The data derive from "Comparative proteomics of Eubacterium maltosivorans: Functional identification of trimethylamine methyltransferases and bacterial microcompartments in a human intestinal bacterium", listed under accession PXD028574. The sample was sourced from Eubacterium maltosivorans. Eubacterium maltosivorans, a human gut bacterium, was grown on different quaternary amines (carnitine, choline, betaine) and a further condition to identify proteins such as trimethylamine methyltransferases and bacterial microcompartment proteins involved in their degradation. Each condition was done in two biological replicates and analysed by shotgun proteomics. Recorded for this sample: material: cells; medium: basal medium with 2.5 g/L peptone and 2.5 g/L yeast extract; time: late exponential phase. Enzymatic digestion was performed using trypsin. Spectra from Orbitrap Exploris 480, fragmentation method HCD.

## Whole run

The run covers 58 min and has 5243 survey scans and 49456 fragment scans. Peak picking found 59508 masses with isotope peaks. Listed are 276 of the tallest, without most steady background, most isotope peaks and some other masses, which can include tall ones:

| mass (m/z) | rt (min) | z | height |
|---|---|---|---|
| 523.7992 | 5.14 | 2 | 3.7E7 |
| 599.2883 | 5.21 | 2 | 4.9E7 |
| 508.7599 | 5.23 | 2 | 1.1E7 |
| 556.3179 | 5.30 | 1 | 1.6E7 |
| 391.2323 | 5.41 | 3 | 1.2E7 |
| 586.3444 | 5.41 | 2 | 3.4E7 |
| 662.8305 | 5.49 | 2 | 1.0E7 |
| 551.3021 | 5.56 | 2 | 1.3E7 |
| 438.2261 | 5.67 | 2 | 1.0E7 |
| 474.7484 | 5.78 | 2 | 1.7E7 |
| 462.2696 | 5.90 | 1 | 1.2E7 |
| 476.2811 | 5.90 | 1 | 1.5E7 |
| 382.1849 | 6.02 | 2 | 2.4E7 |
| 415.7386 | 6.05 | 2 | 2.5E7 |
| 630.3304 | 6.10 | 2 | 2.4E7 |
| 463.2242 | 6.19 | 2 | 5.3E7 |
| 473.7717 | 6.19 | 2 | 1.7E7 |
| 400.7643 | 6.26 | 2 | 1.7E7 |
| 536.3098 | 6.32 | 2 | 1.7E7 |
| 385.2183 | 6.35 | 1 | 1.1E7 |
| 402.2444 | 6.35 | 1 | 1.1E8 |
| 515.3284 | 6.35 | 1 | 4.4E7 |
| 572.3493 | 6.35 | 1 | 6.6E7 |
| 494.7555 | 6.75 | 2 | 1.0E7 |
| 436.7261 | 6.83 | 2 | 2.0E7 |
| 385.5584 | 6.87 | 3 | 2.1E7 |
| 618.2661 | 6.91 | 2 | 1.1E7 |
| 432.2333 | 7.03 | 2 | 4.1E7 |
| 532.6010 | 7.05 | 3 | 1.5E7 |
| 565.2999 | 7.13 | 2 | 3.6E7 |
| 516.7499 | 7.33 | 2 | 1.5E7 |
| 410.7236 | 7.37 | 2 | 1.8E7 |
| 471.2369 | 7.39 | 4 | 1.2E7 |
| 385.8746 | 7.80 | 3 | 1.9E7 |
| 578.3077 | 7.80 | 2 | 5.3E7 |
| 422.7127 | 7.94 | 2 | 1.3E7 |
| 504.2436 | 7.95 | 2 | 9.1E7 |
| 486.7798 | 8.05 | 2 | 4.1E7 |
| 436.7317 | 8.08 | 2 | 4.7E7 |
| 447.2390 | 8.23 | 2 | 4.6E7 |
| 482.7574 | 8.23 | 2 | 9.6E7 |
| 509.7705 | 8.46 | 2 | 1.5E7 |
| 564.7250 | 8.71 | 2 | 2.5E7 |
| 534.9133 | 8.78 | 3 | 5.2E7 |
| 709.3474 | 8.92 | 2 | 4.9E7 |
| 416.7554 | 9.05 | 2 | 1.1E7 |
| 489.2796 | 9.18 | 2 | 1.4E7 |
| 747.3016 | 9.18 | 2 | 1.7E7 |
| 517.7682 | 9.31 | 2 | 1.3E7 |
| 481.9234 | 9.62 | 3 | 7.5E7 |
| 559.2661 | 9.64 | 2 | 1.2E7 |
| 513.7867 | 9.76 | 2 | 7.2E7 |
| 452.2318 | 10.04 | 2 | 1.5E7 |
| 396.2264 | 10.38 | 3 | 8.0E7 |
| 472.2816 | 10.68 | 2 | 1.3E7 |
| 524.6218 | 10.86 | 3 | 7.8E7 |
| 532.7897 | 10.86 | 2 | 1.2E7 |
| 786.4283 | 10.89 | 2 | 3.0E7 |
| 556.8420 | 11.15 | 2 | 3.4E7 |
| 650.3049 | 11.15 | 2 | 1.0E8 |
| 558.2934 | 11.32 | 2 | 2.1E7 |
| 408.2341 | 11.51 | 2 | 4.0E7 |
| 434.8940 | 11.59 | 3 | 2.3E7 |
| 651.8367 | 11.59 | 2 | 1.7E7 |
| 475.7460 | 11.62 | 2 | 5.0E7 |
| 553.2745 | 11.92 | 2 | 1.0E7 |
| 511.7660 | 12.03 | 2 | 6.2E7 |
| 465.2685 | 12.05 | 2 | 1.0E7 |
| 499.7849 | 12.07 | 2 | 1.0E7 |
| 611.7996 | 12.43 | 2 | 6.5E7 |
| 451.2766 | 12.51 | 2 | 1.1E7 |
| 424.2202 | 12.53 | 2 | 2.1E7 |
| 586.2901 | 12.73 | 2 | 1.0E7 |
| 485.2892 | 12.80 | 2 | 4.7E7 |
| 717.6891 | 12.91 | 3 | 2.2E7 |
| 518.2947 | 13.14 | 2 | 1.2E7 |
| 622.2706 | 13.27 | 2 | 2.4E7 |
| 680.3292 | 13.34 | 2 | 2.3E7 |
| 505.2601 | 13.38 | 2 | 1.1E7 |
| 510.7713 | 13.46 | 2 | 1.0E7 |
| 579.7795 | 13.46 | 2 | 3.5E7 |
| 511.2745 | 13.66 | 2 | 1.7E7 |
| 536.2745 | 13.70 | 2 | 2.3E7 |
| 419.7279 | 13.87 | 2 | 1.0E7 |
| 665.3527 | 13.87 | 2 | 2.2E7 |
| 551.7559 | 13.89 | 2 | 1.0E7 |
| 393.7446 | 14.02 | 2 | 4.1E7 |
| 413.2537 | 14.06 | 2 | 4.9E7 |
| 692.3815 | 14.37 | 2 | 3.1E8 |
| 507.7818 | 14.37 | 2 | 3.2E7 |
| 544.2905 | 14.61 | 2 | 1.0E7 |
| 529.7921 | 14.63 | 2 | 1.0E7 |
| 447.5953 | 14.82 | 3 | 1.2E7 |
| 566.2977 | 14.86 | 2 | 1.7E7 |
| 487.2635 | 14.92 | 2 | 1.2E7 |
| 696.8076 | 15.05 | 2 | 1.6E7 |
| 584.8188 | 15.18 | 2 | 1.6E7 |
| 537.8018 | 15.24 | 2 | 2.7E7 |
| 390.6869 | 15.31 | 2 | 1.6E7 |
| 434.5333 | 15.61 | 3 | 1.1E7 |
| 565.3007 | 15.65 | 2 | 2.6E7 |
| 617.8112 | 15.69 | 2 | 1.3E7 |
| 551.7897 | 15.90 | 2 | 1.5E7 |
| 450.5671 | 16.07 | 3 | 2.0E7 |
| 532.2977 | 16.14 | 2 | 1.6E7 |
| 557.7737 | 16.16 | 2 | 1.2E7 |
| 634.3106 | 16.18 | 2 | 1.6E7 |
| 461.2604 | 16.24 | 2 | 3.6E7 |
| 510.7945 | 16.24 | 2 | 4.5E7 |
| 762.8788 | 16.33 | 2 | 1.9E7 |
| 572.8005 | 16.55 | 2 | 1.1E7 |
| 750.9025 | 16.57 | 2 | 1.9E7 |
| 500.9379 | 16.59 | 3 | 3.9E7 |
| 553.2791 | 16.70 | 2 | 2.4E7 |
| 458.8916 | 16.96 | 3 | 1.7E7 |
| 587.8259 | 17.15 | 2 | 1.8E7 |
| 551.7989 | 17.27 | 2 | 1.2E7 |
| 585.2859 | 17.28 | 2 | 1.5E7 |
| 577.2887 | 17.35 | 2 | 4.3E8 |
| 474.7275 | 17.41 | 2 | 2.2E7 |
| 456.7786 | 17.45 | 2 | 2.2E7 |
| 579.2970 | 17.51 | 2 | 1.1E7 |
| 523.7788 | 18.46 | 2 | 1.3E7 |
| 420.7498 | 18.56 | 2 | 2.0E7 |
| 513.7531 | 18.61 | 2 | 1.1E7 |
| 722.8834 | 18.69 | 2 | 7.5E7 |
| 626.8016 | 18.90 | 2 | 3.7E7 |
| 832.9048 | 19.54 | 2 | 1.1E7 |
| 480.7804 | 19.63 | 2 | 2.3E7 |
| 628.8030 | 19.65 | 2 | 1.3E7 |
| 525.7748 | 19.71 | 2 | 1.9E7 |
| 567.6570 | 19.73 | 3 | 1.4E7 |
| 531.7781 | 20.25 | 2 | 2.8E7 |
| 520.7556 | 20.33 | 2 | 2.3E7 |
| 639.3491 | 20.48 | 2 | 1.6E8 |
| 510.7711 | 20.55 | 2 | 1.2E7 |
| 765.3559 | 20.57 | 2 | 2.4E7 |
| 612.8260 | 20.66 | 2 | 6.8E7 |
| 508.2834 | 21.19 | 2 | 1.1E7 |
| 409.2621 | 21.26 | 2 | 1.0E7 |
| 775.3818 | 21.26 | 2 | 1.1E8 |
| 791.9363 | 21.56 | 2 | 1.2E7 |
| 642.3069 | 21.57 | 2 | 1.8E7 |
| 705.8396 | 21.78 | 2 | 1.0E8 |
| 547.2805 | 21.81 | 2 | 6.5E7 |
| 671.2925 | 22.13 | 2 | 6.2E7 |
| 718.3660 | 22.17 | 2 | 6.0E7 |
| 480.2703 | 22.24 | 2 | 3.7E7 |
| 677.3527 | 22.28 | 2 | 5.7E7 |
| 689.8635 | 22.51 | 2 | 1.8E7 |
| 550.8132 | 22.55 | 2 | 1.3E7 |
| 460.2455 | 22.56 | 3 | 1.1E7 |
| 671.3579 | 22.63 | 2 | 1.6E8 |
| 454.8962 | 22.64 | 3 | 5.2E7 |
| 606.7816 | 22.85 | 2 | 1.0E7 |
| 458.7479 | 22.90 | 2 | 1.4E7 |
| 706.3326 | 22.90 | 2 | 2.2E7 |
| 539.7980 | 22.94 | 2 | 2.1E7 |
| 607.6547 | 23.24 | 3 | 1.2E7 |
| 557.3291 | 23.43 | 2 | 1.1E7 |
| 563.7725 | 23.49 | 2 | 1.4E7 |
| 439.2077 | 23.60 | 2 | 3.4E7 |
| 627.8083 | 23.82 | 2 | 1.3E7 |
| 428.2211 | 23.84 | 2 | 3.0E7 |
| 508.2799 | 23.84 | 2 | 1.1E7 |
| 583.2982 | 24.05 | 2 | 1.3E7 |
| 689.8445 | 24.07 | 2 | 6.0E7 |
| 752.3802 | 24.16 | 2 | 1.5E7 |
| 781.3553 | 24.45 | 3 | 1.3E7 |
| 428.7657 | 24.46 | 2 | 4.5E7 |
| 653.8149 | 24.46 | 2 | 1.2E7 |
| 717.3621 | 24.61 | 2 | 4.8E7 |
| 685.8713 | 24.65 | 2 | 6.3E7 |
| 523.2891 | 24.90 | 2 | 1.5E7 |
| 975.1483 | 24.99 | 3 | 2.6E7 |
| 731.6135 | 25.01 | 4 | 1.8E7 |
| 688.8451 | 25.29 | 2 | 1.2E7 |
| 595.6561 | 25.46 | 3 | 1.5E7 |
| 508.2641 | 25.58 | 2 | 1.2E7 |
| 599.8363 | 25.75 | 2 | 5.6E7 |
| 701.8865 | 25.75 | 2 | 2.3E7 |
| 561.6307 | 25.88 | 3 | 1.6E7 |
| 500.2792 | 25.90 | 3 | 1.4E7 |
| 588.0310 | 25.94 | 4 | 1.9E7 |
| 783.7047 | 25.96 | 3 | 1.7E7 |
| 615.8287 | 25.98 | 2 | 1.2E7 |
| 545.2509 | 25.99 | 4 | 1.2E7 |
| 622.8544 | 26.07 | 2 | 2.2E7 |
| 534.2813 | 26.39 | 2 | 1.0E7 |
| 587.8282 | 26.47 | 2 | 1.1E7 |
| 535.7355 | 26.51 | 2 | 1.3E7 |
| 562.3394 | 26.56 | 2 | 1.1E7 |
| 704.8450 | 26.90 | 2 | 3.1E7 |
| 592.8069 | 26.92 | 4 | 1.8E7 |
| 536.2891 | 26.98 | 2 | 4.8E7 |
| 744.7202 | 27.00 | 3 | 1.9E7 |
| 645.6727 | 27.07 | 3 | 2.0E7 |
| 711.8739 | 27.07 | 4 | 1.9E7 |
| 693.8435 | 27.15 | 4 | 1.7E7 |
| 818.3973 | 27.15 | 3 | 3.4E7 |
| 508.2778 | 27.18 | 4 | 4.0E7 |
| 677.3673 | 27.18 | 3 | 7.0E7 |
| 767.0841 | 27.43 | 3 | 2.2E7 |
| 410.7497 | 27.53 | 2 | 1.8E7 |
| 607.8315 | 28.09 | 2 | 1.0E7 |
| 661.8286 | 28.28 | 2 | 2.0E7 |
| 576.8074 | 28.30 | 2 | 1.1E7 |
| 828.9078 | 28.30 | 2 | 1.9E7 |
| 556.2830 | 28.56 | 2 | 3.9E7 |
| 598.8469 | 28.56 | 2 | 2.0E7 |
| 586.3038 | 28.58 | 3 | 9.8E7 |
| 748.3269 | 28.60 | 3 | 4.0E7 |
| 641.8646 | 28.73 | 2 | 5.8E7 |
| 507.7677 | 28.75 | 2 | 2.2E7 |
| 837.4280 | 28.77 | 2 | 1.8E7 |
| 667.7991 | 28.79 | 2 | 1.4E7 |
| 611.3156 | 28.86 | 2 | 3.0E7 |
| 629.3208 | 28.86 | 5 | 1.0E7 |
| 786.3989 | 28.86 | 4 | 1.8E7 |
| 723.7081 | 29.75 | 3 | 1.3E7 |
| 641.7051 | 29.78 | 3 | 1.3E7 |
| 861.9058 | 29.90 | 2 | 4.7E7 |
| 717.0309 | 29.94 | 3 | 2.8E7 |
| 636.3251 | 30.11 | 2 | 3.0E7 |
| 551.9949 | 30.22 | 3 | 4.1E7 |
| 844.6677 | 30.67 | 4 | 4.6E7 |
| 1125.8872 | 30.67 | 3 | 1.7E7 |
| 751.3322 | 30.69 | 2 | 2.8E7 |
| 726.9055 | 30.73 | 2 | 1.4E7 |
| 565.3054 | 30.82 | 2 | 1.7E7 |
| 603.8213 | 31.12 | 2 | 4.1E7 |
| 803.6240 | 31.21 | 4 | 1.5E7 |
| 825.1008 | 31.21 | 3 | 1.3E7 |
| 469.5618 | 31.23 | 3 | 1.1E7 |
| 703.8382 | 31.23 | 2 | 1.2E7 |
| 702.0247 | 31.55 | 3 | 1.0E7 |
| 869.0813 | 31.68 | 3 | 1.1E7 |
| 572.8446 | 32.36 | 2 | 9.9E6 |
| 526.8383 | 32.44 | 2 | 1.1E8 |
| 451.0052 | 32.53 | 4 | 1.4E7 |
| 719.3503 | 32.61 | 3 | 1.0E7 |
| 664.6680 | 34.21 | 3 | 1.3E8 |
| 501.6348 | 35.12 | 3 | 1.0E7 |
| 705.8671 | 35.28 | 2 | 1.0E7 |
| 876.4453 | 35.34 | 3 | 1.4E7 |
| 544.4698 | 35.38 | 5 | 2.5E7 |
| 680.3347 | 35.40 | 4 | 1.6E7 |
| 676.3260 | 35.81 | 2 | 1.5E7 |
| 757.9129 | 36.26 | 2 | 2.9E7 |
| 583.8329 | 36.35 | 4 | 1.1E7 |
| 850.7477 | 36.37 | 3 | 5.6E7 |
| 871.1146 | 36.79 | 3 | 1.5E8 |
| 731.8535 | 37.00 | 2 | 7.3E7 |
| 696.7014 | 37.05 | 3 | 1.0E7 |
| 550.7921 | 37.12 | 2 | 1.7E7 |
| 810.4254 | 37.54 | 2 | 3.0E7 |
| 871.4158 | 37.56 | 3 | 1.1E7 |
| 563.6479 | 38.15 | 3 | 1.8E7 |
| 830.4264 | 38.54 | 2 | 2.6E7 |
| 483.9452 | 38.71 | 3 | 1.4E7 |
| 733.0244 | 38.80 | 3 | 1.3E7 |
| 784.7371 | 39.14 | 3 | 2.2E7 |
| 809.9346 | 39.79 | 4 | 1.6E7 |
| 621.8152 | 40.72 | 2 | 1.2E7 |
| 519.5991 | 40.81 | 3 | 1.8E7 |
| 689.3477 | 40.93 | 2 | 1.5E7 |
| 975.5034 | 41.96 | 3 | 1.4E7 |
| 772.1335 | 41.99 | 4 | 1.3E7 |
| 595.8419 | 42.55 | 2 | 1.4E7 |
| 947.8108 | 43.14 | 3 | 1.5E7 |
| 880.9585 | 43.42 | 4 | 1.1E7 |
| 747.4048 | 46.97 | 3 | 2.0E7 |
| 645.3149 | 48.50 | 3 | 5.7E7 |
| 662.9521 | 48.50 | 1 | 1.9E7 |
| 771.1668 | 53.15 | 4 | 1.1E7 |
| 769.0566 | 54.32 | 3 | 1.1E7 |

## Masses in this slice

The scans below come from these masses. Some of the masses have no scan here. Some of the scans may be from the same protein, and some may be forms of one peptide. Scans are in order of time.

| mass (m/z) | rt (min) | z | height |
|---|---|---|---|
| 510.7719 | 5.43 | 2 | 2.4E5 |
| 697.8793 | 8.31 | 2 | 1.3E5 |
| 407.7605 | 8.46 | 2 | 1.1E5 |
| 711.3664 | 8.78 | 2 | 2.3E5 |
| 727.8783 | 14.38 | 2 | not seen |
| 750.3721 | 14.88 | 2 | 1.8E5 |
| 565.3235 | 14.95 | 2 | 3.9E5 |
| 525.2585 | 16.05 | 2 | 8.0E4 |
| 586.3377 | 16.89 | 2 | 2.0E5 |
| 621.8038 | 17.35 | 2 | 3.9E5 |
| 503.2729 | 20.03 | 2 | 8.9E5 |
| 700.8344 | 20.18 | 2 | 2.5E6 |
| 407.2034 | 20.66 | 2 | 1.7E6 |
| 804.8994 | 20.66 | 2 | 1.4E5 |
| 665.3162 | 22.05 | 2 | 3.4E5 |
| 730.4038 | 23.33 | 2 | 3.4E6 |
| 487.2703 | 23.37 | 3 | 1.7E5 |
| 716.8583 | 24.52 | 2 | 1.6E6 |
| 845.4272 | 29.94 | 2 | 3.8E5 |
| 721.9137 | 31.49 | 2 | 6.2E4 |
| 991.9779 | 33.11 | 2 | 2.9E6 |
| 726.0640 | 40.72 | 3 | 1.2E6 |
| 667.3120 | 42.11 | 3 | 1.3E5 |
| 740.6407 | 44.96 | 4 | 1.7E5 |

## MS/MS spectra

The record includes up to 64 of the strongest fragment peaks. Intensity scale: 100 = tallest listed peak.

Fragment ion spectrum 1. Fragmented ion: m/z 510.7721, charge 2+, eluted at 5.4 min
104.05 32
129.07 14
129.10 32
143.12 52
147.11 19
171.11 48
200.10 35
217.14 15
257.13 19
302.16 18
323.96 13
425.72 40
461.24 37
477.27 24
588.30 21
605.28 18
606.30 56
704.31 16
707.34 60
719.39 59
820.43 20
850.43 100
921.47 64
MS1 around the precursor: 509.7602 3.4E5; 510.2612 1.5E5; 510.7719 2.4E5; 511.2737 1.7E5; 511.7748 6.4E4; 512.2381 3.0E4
Ions assigned:
ion	m/z
y1 +K	147.11
y4 +KSD	477.27
y5 +E	606.30
y6 +I	719.39
y7 +M	850.43
y7++	425.72
y8 +A	921.47
y8++	461.24
b2 +VA	171.11
b3 +M	302.16
y1-H2O	129.10
y5-H2O	588.30
a2	143.12
M immonium	104.05
Leading candidate: VAMIEKSDK
Estimated confidence: secure, 99%
Protein: Pyridine nucleotide-disulfide oxidoreductase (CPZ25_009030, A0A4P9C7M9)

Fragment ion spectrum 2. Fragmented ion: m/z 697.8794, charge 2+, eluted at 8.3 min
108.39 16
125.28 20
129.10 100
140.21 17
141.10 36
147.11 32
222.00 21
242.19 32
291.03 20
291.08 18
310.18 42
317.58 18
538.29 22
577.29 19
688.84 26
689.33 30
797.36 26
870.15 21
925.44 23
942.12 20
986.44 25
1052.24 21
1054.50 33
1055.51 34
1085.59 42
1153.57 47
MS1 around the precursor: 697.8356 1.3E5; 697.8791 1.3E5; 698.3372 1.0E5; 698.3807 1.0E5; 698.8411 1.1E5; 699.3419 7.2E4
Ions assigned:
ion	m/z
y1 +K	147.11
y2 +Y	310.18
y4 +ID	538.29
y7 +GSD	797.36
y9 +EK	1054.50
y10 +V	1153.57
y10++	577.29
b2 +IK	242.19
b10	1085.59
y1-H2O	129.10
Leading candidate: IKVEKGSDIDYK
Estimated confidence: secure, 99%
Protein: Pyruvate, phosphate dikinase (CPZ25_001755, A0A4V1GLK3)

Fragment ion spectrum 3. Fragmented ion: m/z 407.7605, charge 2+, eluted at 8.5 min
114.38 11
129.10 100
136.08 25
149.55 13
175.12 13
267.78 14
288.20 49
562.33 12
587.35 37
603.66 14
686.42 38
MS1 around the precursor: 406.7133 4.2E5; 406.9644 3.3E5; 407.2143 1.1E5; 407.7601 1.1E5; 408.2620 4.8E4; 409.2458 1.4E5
Ions assigned:
ion	m/z
y1 +R	175.12
y2 +I	288.20
y5 +LAD	587.35
y6 +V	686.42
Leading candidate: KVLADIR
Estimated confidence: secure, 99%
Protein: Ubiquinone biosynthesis protein COQ7 (CPZ25_005455, A0A4V1GLS4)

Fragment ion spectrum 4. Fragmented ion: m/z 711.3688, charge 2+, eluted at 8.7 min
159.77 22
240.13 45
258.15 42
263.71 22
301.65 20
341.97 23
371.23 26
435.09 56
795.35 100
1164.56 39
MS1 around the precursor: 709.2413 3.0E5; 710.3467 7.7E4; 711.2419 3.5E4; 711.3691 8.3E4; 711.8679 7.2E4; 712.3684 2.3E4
Ions assigned:
ion	m/z
y7	795.35
b3 +ASV	258.15
b4 +I	371.23
b3-H2O	240.13
Leading candidate: ASVIQKPGSYDEK
Estimated confidence: probable, 90%
Protein: Pyridine nucleotide-disulfide oxidoreductase (CPZ25_009030, A0A4P9C7M9)

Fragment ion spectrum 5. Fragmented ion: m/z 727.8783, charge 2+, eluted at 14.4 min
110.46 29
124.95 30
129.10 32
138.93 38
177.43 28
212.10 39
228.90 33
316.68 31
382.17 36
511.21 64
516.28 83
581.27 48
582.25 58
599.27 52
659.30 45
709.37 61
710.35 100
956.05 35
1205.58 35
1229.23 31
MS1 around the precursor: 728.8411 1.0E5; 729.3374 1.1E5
Ions assigned: no ion series assigned
Leading candidate: unidentified

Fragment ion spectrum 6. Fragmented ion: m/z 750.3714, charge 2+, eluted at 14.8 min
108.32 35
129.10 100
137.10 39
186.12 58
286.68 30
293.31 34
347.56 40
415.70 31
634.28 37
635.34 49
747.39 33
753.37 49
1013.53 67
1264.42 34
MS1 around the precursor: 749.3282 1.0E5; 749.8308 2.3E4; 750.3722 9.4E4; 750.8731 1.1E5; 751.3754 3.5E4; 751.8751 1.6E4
Ions assigned:
ion	m/z
y6	753.37
y8 +FI	1013.53
y11++ +AGK	635.34
b6	634.28
y1-H2O	129.10
Leading candidate: DDAGKFIGEYKEK
Estimated confidence: probable, 90%
Protein: Pyruvate, phosphate dikinase (CPZ25_001755, A0A4V1GLK3)

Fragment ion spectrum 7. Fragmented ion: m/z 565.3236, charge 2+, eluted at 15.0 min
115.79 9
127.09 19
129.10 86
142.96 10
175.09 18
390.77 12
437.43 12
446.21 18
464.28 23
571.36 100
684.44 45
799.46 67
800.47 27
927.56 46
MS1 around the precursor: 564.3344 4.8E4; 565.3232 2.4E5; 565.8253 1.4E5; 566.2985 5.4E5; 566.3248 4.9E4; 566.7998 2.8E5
Ions assigned:
ion	m/z
y5	571.36
y6 +L	684.44
y7 +D	799.46
y8 +K	927.56
y8++	464.28
b4	446.21
a2	175.09
Leading candidate: AMKDLPVTVR
Estimated confidence: probable, 90%
Protein: Pyruvate, phosphate dikinase (CPZ25_001755, A0A4V1GLK3)

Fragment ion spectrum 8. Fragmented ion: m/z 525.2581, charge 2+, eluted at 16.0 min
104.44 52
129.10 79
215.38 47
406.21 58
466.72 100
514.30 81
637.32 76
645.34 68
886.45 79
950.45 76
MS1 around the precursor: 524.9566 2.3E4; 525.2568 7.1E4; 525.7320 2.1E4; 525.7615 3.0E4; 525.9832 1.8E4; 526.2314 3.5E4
Ions assigned:
ion	m/z
y4	514.30
y5 +M	645.34
y8 +GTM(ox)	950.45
y8-CH4SO	886.45
y8-H2O++	466.72
a2	129.10
Leading candidate: VGTM(ox)MEIPR
Estimated confidence: probable, 90%
Protein: Pyruvate, phosphate dikinase (CPZ25_001755, A0A4V1GLK3)

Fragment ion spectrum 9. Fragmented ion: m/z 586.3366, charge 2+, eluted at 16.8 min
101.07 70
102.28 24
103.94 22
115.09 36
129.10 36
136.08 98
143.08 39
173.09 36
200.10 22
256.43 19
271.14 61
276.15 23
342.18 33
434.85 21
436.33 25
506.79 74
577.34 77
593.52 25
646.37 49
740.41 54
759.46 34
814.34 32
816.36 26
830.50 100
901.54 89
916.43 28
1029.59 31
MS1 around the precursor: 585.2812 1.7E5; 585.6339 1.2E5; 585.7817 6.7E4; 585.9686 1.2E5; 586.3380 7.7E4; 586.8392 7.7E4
Ions assigned:
ion	m/z
y2 +EK	276.15
y5 +EIK	646.37
y6 +L	759.46
y7 +A	830.50
y8 +A	901.54
y9 +Q	1029.59
b2 +AA	143.08
b3 +Q	271.14
b4 +A	342.18
y1-H2O	129.10
y9-NH3++	506.79
a2	115.09
AQ internal	200.10
Q immonium	101.07
Leading candidate: AAQAALEIKEK
Estimated confidence: secure, 99%
Protein: Pyruvate, phosphate dikinase (CPZ25_001755, A0A4V1GLK3)

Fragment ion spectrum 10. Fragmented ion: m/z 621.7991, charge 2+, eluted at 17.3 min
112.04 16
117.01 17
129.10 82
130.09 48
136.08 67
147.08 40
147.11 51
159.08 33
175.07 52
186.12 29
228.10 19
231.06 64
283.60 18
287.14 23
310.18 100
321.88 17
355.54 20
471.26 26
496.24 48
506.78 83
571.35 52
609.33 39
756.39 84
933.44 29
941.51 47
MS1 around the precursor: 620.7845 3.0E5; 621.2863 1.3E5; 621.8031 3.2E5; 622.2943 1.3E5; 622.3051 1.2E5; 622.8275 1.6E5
Relative to scan 6, this peptide measures about 257.14 Da lighter. Moved by the same mass, divided by the ion's charge: scan 6's y6 to 496.24 (y4 here), y8 to 756.39 (y6 here), y11++ to 506.78 (y9++ here).
Ions assigned:
ion	m/z
y1 +K	147.11
y2 +Y	310.18
y4 +GE	496.24
y5 +I	609.33
y6 +F	756.39
y8 +GK	941.51
y8++	471.26
y9++ +A	506.78
b2 +DD	231.06
b9	933.44
y1-H2O	129.10
y1-NH3	130.09
GK internal	186.12
Y immonium	136.08
Leading candidate: DDAGKFIGEYK
Estimated confidence: probable, 90%
Protein: Pyruvate, phosphate dikinase (CPZ25_001755, A0A4V1GLK3)

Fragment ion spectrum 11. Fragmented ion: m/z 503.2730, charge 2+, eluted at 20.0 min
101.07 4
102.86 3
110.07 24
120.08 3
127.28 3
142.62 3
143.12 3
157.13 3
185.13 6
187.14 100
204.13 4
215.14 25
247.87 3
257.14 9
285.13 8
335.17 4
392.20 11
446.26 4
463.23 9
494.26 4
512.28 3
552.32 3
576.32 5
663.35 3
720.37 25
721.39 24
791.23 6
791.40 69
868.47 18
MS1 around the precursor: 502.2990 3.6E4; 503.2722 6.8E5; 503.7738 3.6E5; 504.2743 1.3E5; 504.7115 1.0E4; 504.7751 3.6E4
Ions assigned:
ion	m/z
y2 +GK	204.13
y3 +M	335.17
y4 +G	392.20
y5 +A	463.23
y6 +L	576.32
y7 +S	663.35
y8 +G	720.37
y9 +A	791.40
b2 +TL	215.14
a2	187.14
LA-CO internal	157.13
LA internal	185.13
Leading candidate: TLAGSLAGMGK
Estimated confidence: secure, 99%
Protein: Pyridine nucleotide-disulfide oxidoreductase (CPZ25_009030, A0A4P9C7M9)

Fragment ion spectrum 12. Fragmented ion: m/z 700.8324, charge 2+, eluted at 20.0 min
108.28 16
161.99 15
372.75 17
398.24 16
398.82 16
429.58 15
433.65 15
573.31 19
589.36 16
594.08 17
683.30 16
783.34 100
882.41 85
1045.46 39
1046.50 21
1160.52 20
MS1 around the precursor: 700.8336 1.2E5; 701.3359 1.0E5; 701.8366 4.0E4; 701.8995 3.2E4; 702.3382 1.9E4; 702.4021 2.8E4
Ions assigned:
ion	m/z
y6	783.34
y7 +V	882.41
y8 +Y	1045.46
Leading candidate: AGLNYVSC(pam)SPYR
Estimated confidence: outside chance, 35%
Protein: Pyruvate, phosphate dikinase (CPZ25_001755, A0A4V1GLK3), if the peptide is right

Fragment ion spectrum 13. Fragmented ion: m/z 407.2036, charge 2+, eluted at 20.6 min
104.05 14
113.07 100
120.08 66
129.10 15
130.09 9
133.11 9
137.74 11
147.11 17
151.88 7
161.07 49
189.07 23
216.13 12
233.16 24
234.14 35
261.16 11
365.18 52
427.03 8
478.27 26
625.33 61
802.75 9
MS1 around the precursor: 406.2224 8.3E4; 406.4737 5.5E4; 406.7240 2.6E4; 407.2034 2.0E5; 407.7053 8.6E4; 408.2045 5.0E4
Ions assigned:
ion	m/z
y1 +K	147.11
y2 +S	234.14
y3 +M	365.18
y4 +I	478.27
y5 +F	625.33
b2 +GM	189.07
y1-H2O	129.10
y1-NH3	130.09
y2-H2O	216.13
a2	161.07
FI-CO internal	233.16
FI internal	261.16
M immonium	104.05
F immonium	120.08
Leading candidate: GMFIMSK
Estimated confidence: secure, 99%
Protein: 3-oxoacyl-ACP reductase (CPZ25_012155, A0A4P9C8Y0)

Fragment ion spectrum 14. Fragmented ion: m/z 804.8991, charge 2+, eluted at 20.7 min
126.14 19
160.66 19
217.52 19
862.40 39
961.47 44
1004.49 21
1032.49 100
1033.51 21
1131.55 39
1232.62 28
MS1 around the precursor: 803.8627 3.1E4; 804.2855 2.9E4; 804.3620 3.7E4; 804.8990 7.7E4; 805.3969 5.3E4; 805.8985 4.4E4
Ions assigned:
ion	m/z
y8	862.40
y9 +V	961.47
y10 +A	1032.49
y11 +V	1131.55
y12 +T	1232.62
Leading candidate: TFQTVAVETGEDGVR
Estimated confidence: probable, 90%
Protein: Molybdopterin molybdenumtransferase (CPZ25_000535, A0A4P9C5D8)

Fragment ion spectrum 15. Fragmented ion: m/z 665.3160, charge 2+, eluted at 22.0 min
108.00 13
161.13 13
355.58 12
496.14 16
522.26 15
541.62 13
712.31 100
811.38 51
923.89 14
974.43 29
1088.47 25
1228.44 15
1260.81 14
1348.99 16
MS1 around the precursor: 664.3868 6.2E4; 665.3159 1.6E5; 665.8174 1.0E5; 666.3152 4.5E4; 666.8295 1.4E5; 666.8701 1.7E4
Ions assigned:
ion	m/z
y4	522.26
y6 +SC	712.31
y7 +V	811.38
y8 +Y	974.43
y9 +N	1088.47
Leading candidate: AGLNYVSCSPYR
Estimated confidence: probable, 90%
Protein: Pyruvate, phosphate dikinase (CPZ25_001755, A0A4V1GLK3)

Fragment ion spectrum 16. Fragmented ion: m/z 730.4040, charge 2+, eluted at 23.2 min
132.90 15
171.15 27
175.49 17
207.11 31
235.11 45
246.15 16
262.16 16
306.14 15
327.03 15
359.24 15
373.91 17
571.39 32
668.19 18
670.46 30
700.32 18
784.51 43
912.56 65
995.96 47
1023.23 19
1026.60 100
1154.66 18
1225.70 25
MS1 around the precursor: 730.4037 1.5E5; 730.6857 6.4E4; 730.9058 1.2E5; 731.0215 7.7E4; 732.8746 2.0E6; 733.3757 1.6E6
Ions assigned:
ion	m/z
y2 +AR	246.15
y3 +L	359.24
y5 +VL	571.39
y6 +V	670.46
y7 +N	784.51
y9 +GA	912.56
y10 +N	1026.60
y11 +Q	1154.66
y12 +A	1225.70
b2 +AY	235.11
b3 +A	306.14
a2	207.11
Leading candidate: AYAQNGANVVLLAR
Estimated confidence: secure, 99%
Protein: 3-oxoacyl-ACP reductase (CPZ25_012155, A0A4P9C8Y0)

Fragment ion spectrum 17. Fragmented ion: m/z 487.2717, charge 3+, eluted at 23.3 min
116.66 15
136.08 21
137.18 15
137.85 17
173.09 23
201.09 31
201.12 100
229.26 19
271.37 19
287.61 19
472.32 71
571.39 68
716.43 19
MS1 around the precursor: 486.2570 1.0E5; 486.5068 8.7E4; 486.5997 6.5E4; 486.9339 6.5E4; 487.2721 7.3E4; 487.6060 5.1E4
Ions assigned:
ion	m/z
y4	472.32
y5 +V	571.39
Y immonium	136.08
Leading candidate: AYAQNGANVVLLAR
Estimated confidence: uncertain, 60%
Protein: 3-oxoacyl-ACP reductase (CPZ25_012155, A0A4P9C8Y0), if the peptide is right

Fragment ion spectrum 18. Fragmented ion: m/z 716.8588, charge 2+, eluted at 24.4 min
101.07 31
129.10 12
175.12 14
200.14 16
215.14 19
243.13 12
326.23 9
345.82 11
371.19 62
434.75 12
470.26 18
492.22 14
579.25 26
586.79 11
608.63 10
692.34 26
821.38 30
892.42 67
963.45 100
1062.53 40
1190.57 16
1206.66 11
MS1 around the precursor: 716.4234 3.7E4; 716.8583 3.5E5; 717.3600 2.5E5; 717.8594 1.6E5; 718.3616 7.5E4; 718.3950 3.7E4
Ions assigned:
ion	m/z
y1 +R	175.12
y4 +GME	492.22
y5 +S	579.25
y6 +I	692.34
y7 +E	821.38
y8 +A	892.42
y9 +A	963.45
y10 +V	1062.53
y11 +Q	1190.57
b2 +LE	243.13
b3 +Q	371.19
b4 +V	470.26
y11-H2O++	586.79
a2	215.14
Q immonium	101.07
Leading candidate: LEQVAAEISGMER
Estimated confidence: secure, 99%
Protein: 3-oxoacyl-ACP reductase (CPZ25_012155, A0A4P9C8Y0)

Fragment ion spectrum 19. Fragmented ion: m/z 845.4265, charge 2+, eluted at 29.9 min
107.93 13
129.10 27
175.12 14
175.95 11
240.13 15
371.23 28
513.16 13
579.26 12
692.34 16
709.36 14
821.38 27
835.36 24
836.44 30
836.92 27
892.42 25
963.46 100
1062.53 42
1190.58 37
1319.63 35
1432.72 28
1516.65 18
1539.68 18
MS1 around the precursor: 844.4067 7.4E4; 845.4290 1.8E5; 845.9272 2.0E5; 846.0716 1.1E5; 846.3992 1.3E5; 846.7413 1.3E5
Against scan 18, this peptide measures about 257.14 Da heavier. Shared peaks include scan 18's y1, y5, y6, y7, y8, y9, y10 and y11.
Ions assigned:
ion	m/z
y1 +R	175.12
y5	579.26
y6 +I	692.34
y7 +E	821.38
y8 +A	892.42
y9 +A	963.46
y10 +V	1062.53
y11 +Q	1190.58
y12 +E	1319.63
y13 +L	1432.72
b3 +EKL	371.23
b2-H2O	240.13
precursor-H2O++	836.44
precursor-NH3++	836.92
Leading candidate: EKLEQVAAEISGMER
Estimated confidence: secure, 99%
Protein: 3-oxoacyl-ACP reductase (CPZ25_012155, A0A4P9C8Y0)

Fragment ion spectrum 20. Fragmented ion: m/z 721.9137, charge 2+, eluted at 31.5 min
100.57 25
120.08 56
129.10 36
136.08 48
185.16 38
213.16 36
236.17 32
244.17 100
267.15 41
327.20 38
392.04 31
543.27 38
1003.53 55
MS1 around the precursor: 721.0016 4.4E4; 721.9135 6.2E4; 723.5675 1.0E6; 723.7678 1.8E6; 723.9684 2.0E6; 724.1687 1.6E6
Ions assigned:
ion	m/z
y10	1003.53
b2 +IV	213.16
b3 +N	327.20
y1-H2O	129.10
a2	185.16
Leading candidate: IVNISSVNALIGDK
Estimated confidence: uncertain, 60%
Protein: 3-oxoacyl-ACP reductase (CPZ25_012155, A0A4P9C8Y0), if the peptide is right

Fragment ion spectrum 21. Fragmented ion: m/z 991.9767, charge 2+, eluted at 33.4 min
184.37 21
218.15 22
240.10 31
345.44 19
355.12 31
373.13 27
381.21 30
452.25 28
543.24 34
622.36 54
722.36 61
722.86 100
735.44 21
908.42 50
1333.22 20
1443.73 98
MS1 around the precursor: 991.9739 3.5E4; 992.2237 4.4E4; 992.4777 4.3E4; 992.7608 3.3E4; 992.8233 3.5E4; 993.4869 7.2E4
Ions assigned: no ion series assigned
Leading candidate: no confident match

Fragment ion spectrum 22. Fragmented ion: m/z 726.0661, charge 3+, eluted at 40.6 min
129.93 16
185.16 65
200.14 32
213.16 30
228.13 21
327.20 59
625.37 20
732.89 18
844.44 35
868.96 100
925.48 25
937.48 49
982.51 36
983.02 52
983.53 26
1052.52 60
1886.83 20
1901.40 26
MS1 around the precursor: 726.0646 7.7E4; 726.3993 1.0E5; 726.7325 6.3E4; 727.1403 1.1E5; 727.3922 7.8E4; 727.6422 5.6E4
Ions assigned:
ion	m/z
y9	1052.52
y16++	868.96
y17++ +I	925.48
y18++ +N	982.51
b2 +IV	213.16
b3 +N	327.20
a2	185.16
KA internal	200.14
NI internal	228.13
y18++ 13C	983.02
Leading candidate: IVNISSVNALIGDKADMFIR
Estimated confidence: uncertain, 60%
Protein: 3-oxoacyl-ACP reductase (CPZ25_012155, A0A4P9C8Y0), if the peptide is right

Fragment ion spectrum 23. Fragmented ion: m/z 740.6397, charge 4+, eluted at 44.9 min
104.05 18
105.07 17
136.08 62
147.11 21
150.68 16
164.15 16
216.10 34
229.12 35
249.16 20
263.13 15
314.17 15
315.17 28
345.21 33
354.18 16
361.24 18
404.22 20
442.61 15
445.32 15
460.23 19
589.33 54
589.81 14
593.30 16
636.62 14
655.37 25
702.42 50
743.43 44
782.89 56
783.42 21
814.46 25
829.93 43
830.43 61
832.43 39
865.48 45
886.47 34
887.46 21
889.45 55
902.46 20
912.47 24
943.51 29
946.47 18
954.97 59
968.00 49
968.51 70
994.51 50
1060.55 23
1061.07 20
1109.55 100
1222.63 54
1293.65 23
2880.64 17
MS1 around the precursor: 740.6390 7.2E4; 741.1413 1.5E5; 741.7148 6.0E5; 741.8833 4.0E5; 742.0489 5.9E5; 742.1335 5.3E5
Ions assigned:
ion	m/z
y1 +K	147.11
y4 +VAK	445.32
y12++	655.37
y15++ +YDA	829.93
y16++ +L	886.47
y17++ +Y	968.00
b2 +LD	229.12
b9	912.47
Y immonium	136.08
y15++ 13C	830.43
y17++ 13C	968.51
Leading candidate: LDLAGELEAIYLYDAHVQATDNVVAKK
Estimated confidence: probable, 90%
Protein: Ubiquinone biosynthesis protein COQ7 (CPZ25_005455, A0A4V1GLS4)

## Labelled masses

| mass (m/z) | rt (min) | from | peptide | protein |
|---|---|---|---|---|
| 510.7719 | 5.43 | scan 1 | VAMIEKSDK | Pyridine nucleotide-disulfide oxidoreductase (A0A4P9C7M9) |
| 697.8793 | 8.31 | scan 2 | IKVEKGSDIDYK | Pyruvate, phosphate dikinase (A0A4V1GLK3) |
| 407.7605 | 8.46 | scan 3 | KVLADIR | Ubiquinone biosynthesis protein COQ7 (A0A4V1GLS4) |
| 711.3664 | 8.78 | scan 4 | ASVIQKPGSYDEK | Pyridine nucleotide-disulfide oxidoreductase (A0A4P9C7M9) |
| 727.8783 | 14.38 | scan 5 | unknown | - |
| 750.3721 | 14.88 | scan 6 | DDAGKFIGEYKEK | Pyruvate, phosphate dikinase (A0A4V1GLK3) |
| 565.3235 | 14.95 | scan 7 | AMKDLPVTVR | Pyruvate, phosphate dikinase (A0A4V1GLK3) |
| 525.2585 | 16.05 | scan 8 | VGTM(ox)MEIPR | Pyruvate, phosphate dikinase (A0A4V1GLK3) |
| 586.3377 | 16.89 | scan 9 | AAQAALEIKEK | Pyruvate, phosphate dikinase (A0A4V1GLK3) |
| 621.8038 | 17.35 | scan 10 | DDAGKFIGEYK | Pyruvate, phosphate dikinase (A0A4V1GLK3) |
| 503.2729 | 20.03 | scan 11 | TLAGSLAGMGK | Pyridine nucleotide-disulfide oxidoreductase (A0A4P9C7M9) |
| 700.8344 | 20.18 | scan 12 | AGLNYVSC(pam)SPYR (only a guess) | Pyruvate, phosphate dikinase (A0A4V1GLK3), if the peptide is right |
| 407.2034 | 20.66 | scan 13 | GMFIMSK | 3-oxoacyl-ACP reductase (A0A4P9C8Y0) |
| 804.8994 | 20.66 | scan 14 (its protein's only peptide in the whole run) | TFQTVAVETGEDGVR | Molybdopterin molybdenumtransferase (A0A4P9C5D8) (rests on one peptide) |
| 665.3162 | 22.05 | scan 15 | AGLNYVSCSPYR | Pyruvate, phosphate dikinase (A0A4V1GLK3) |
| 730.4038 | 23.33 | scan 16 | AYAQNGANVVLLAR | 3-oxoacyl-ACP reductase (A0A4P9C8Y0) |
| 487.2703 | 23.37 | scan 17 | AYAQNGANVVLLAR (uncertain) | 3-oxoacyl-ACP reductase (A0A4P9C8Y0), if the peptide is right |
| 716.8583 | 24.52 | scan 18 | LEQVAAEISGMER | 3-oxoacyl-ACP reductase (A0A4P9C8Y0) |
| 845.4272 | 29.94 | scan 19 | EKLEQVAAEISGMER | 3-oxoacyl-ACP reductase (A0A4P9C8Y0) |
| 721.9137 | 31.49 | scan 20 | IVNISSVNALIGDK (uncertain) | 3-oxoacyl-ACP reductase (A0A4P9C8Y0), if the peptide is right |
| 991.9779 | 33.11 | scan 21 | unknown | - |
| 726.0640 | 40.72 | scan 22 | IVNISSVNALIGDKADMFIR (uncertain) | 3-oxoacyl-ACP reductase (A0A4P9C8Y0), if the peptide is right |
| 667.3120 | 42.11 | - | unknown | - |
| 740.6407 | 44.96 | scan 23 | LDLAGELEAIYLYDAHVQATDNVVAKK | Ubiquinone biosynthesis protein COQ7 (A0A4V1GLS4) |

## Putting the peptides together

- Scans 1, 4 and 11: 3 peptides of Pyridine nucleotide-disulfide oxidoreductase (CPZ25_009030, A0A4P9C7M9). These scans cover residues 17-27, 29-37 and 60-72 of its 454 residues.
- Scans 2, 6, 7, 8, 9, 10 and 15: 7 peptides of Pyruvate, phosphate dikinase (CPZ25_001755, A0A4V1GLK3). These scans cover residues 607-616, 727-747, 779-791, 846-857 and 865-875 of its 875 residues. Scan 12 may belong here too.
- Scans 3 and 23: 2 peptides of Ubiquinone biosynthesis protein COQ7 (CPZ25_005455, A0A4V1GLS4). These scans cover residues 27-59 of its 120 residues.
- Scans 13, 16, 18 and 19: 4 peptides of 3-oxoacyl-ACP reductase (CPZ25_012155, A0A4P9C8Y0). These scans cover residues 25-38, 41-55 and 117-123 of its 255 residues. Scans 17, 20 and 22 may belong here too.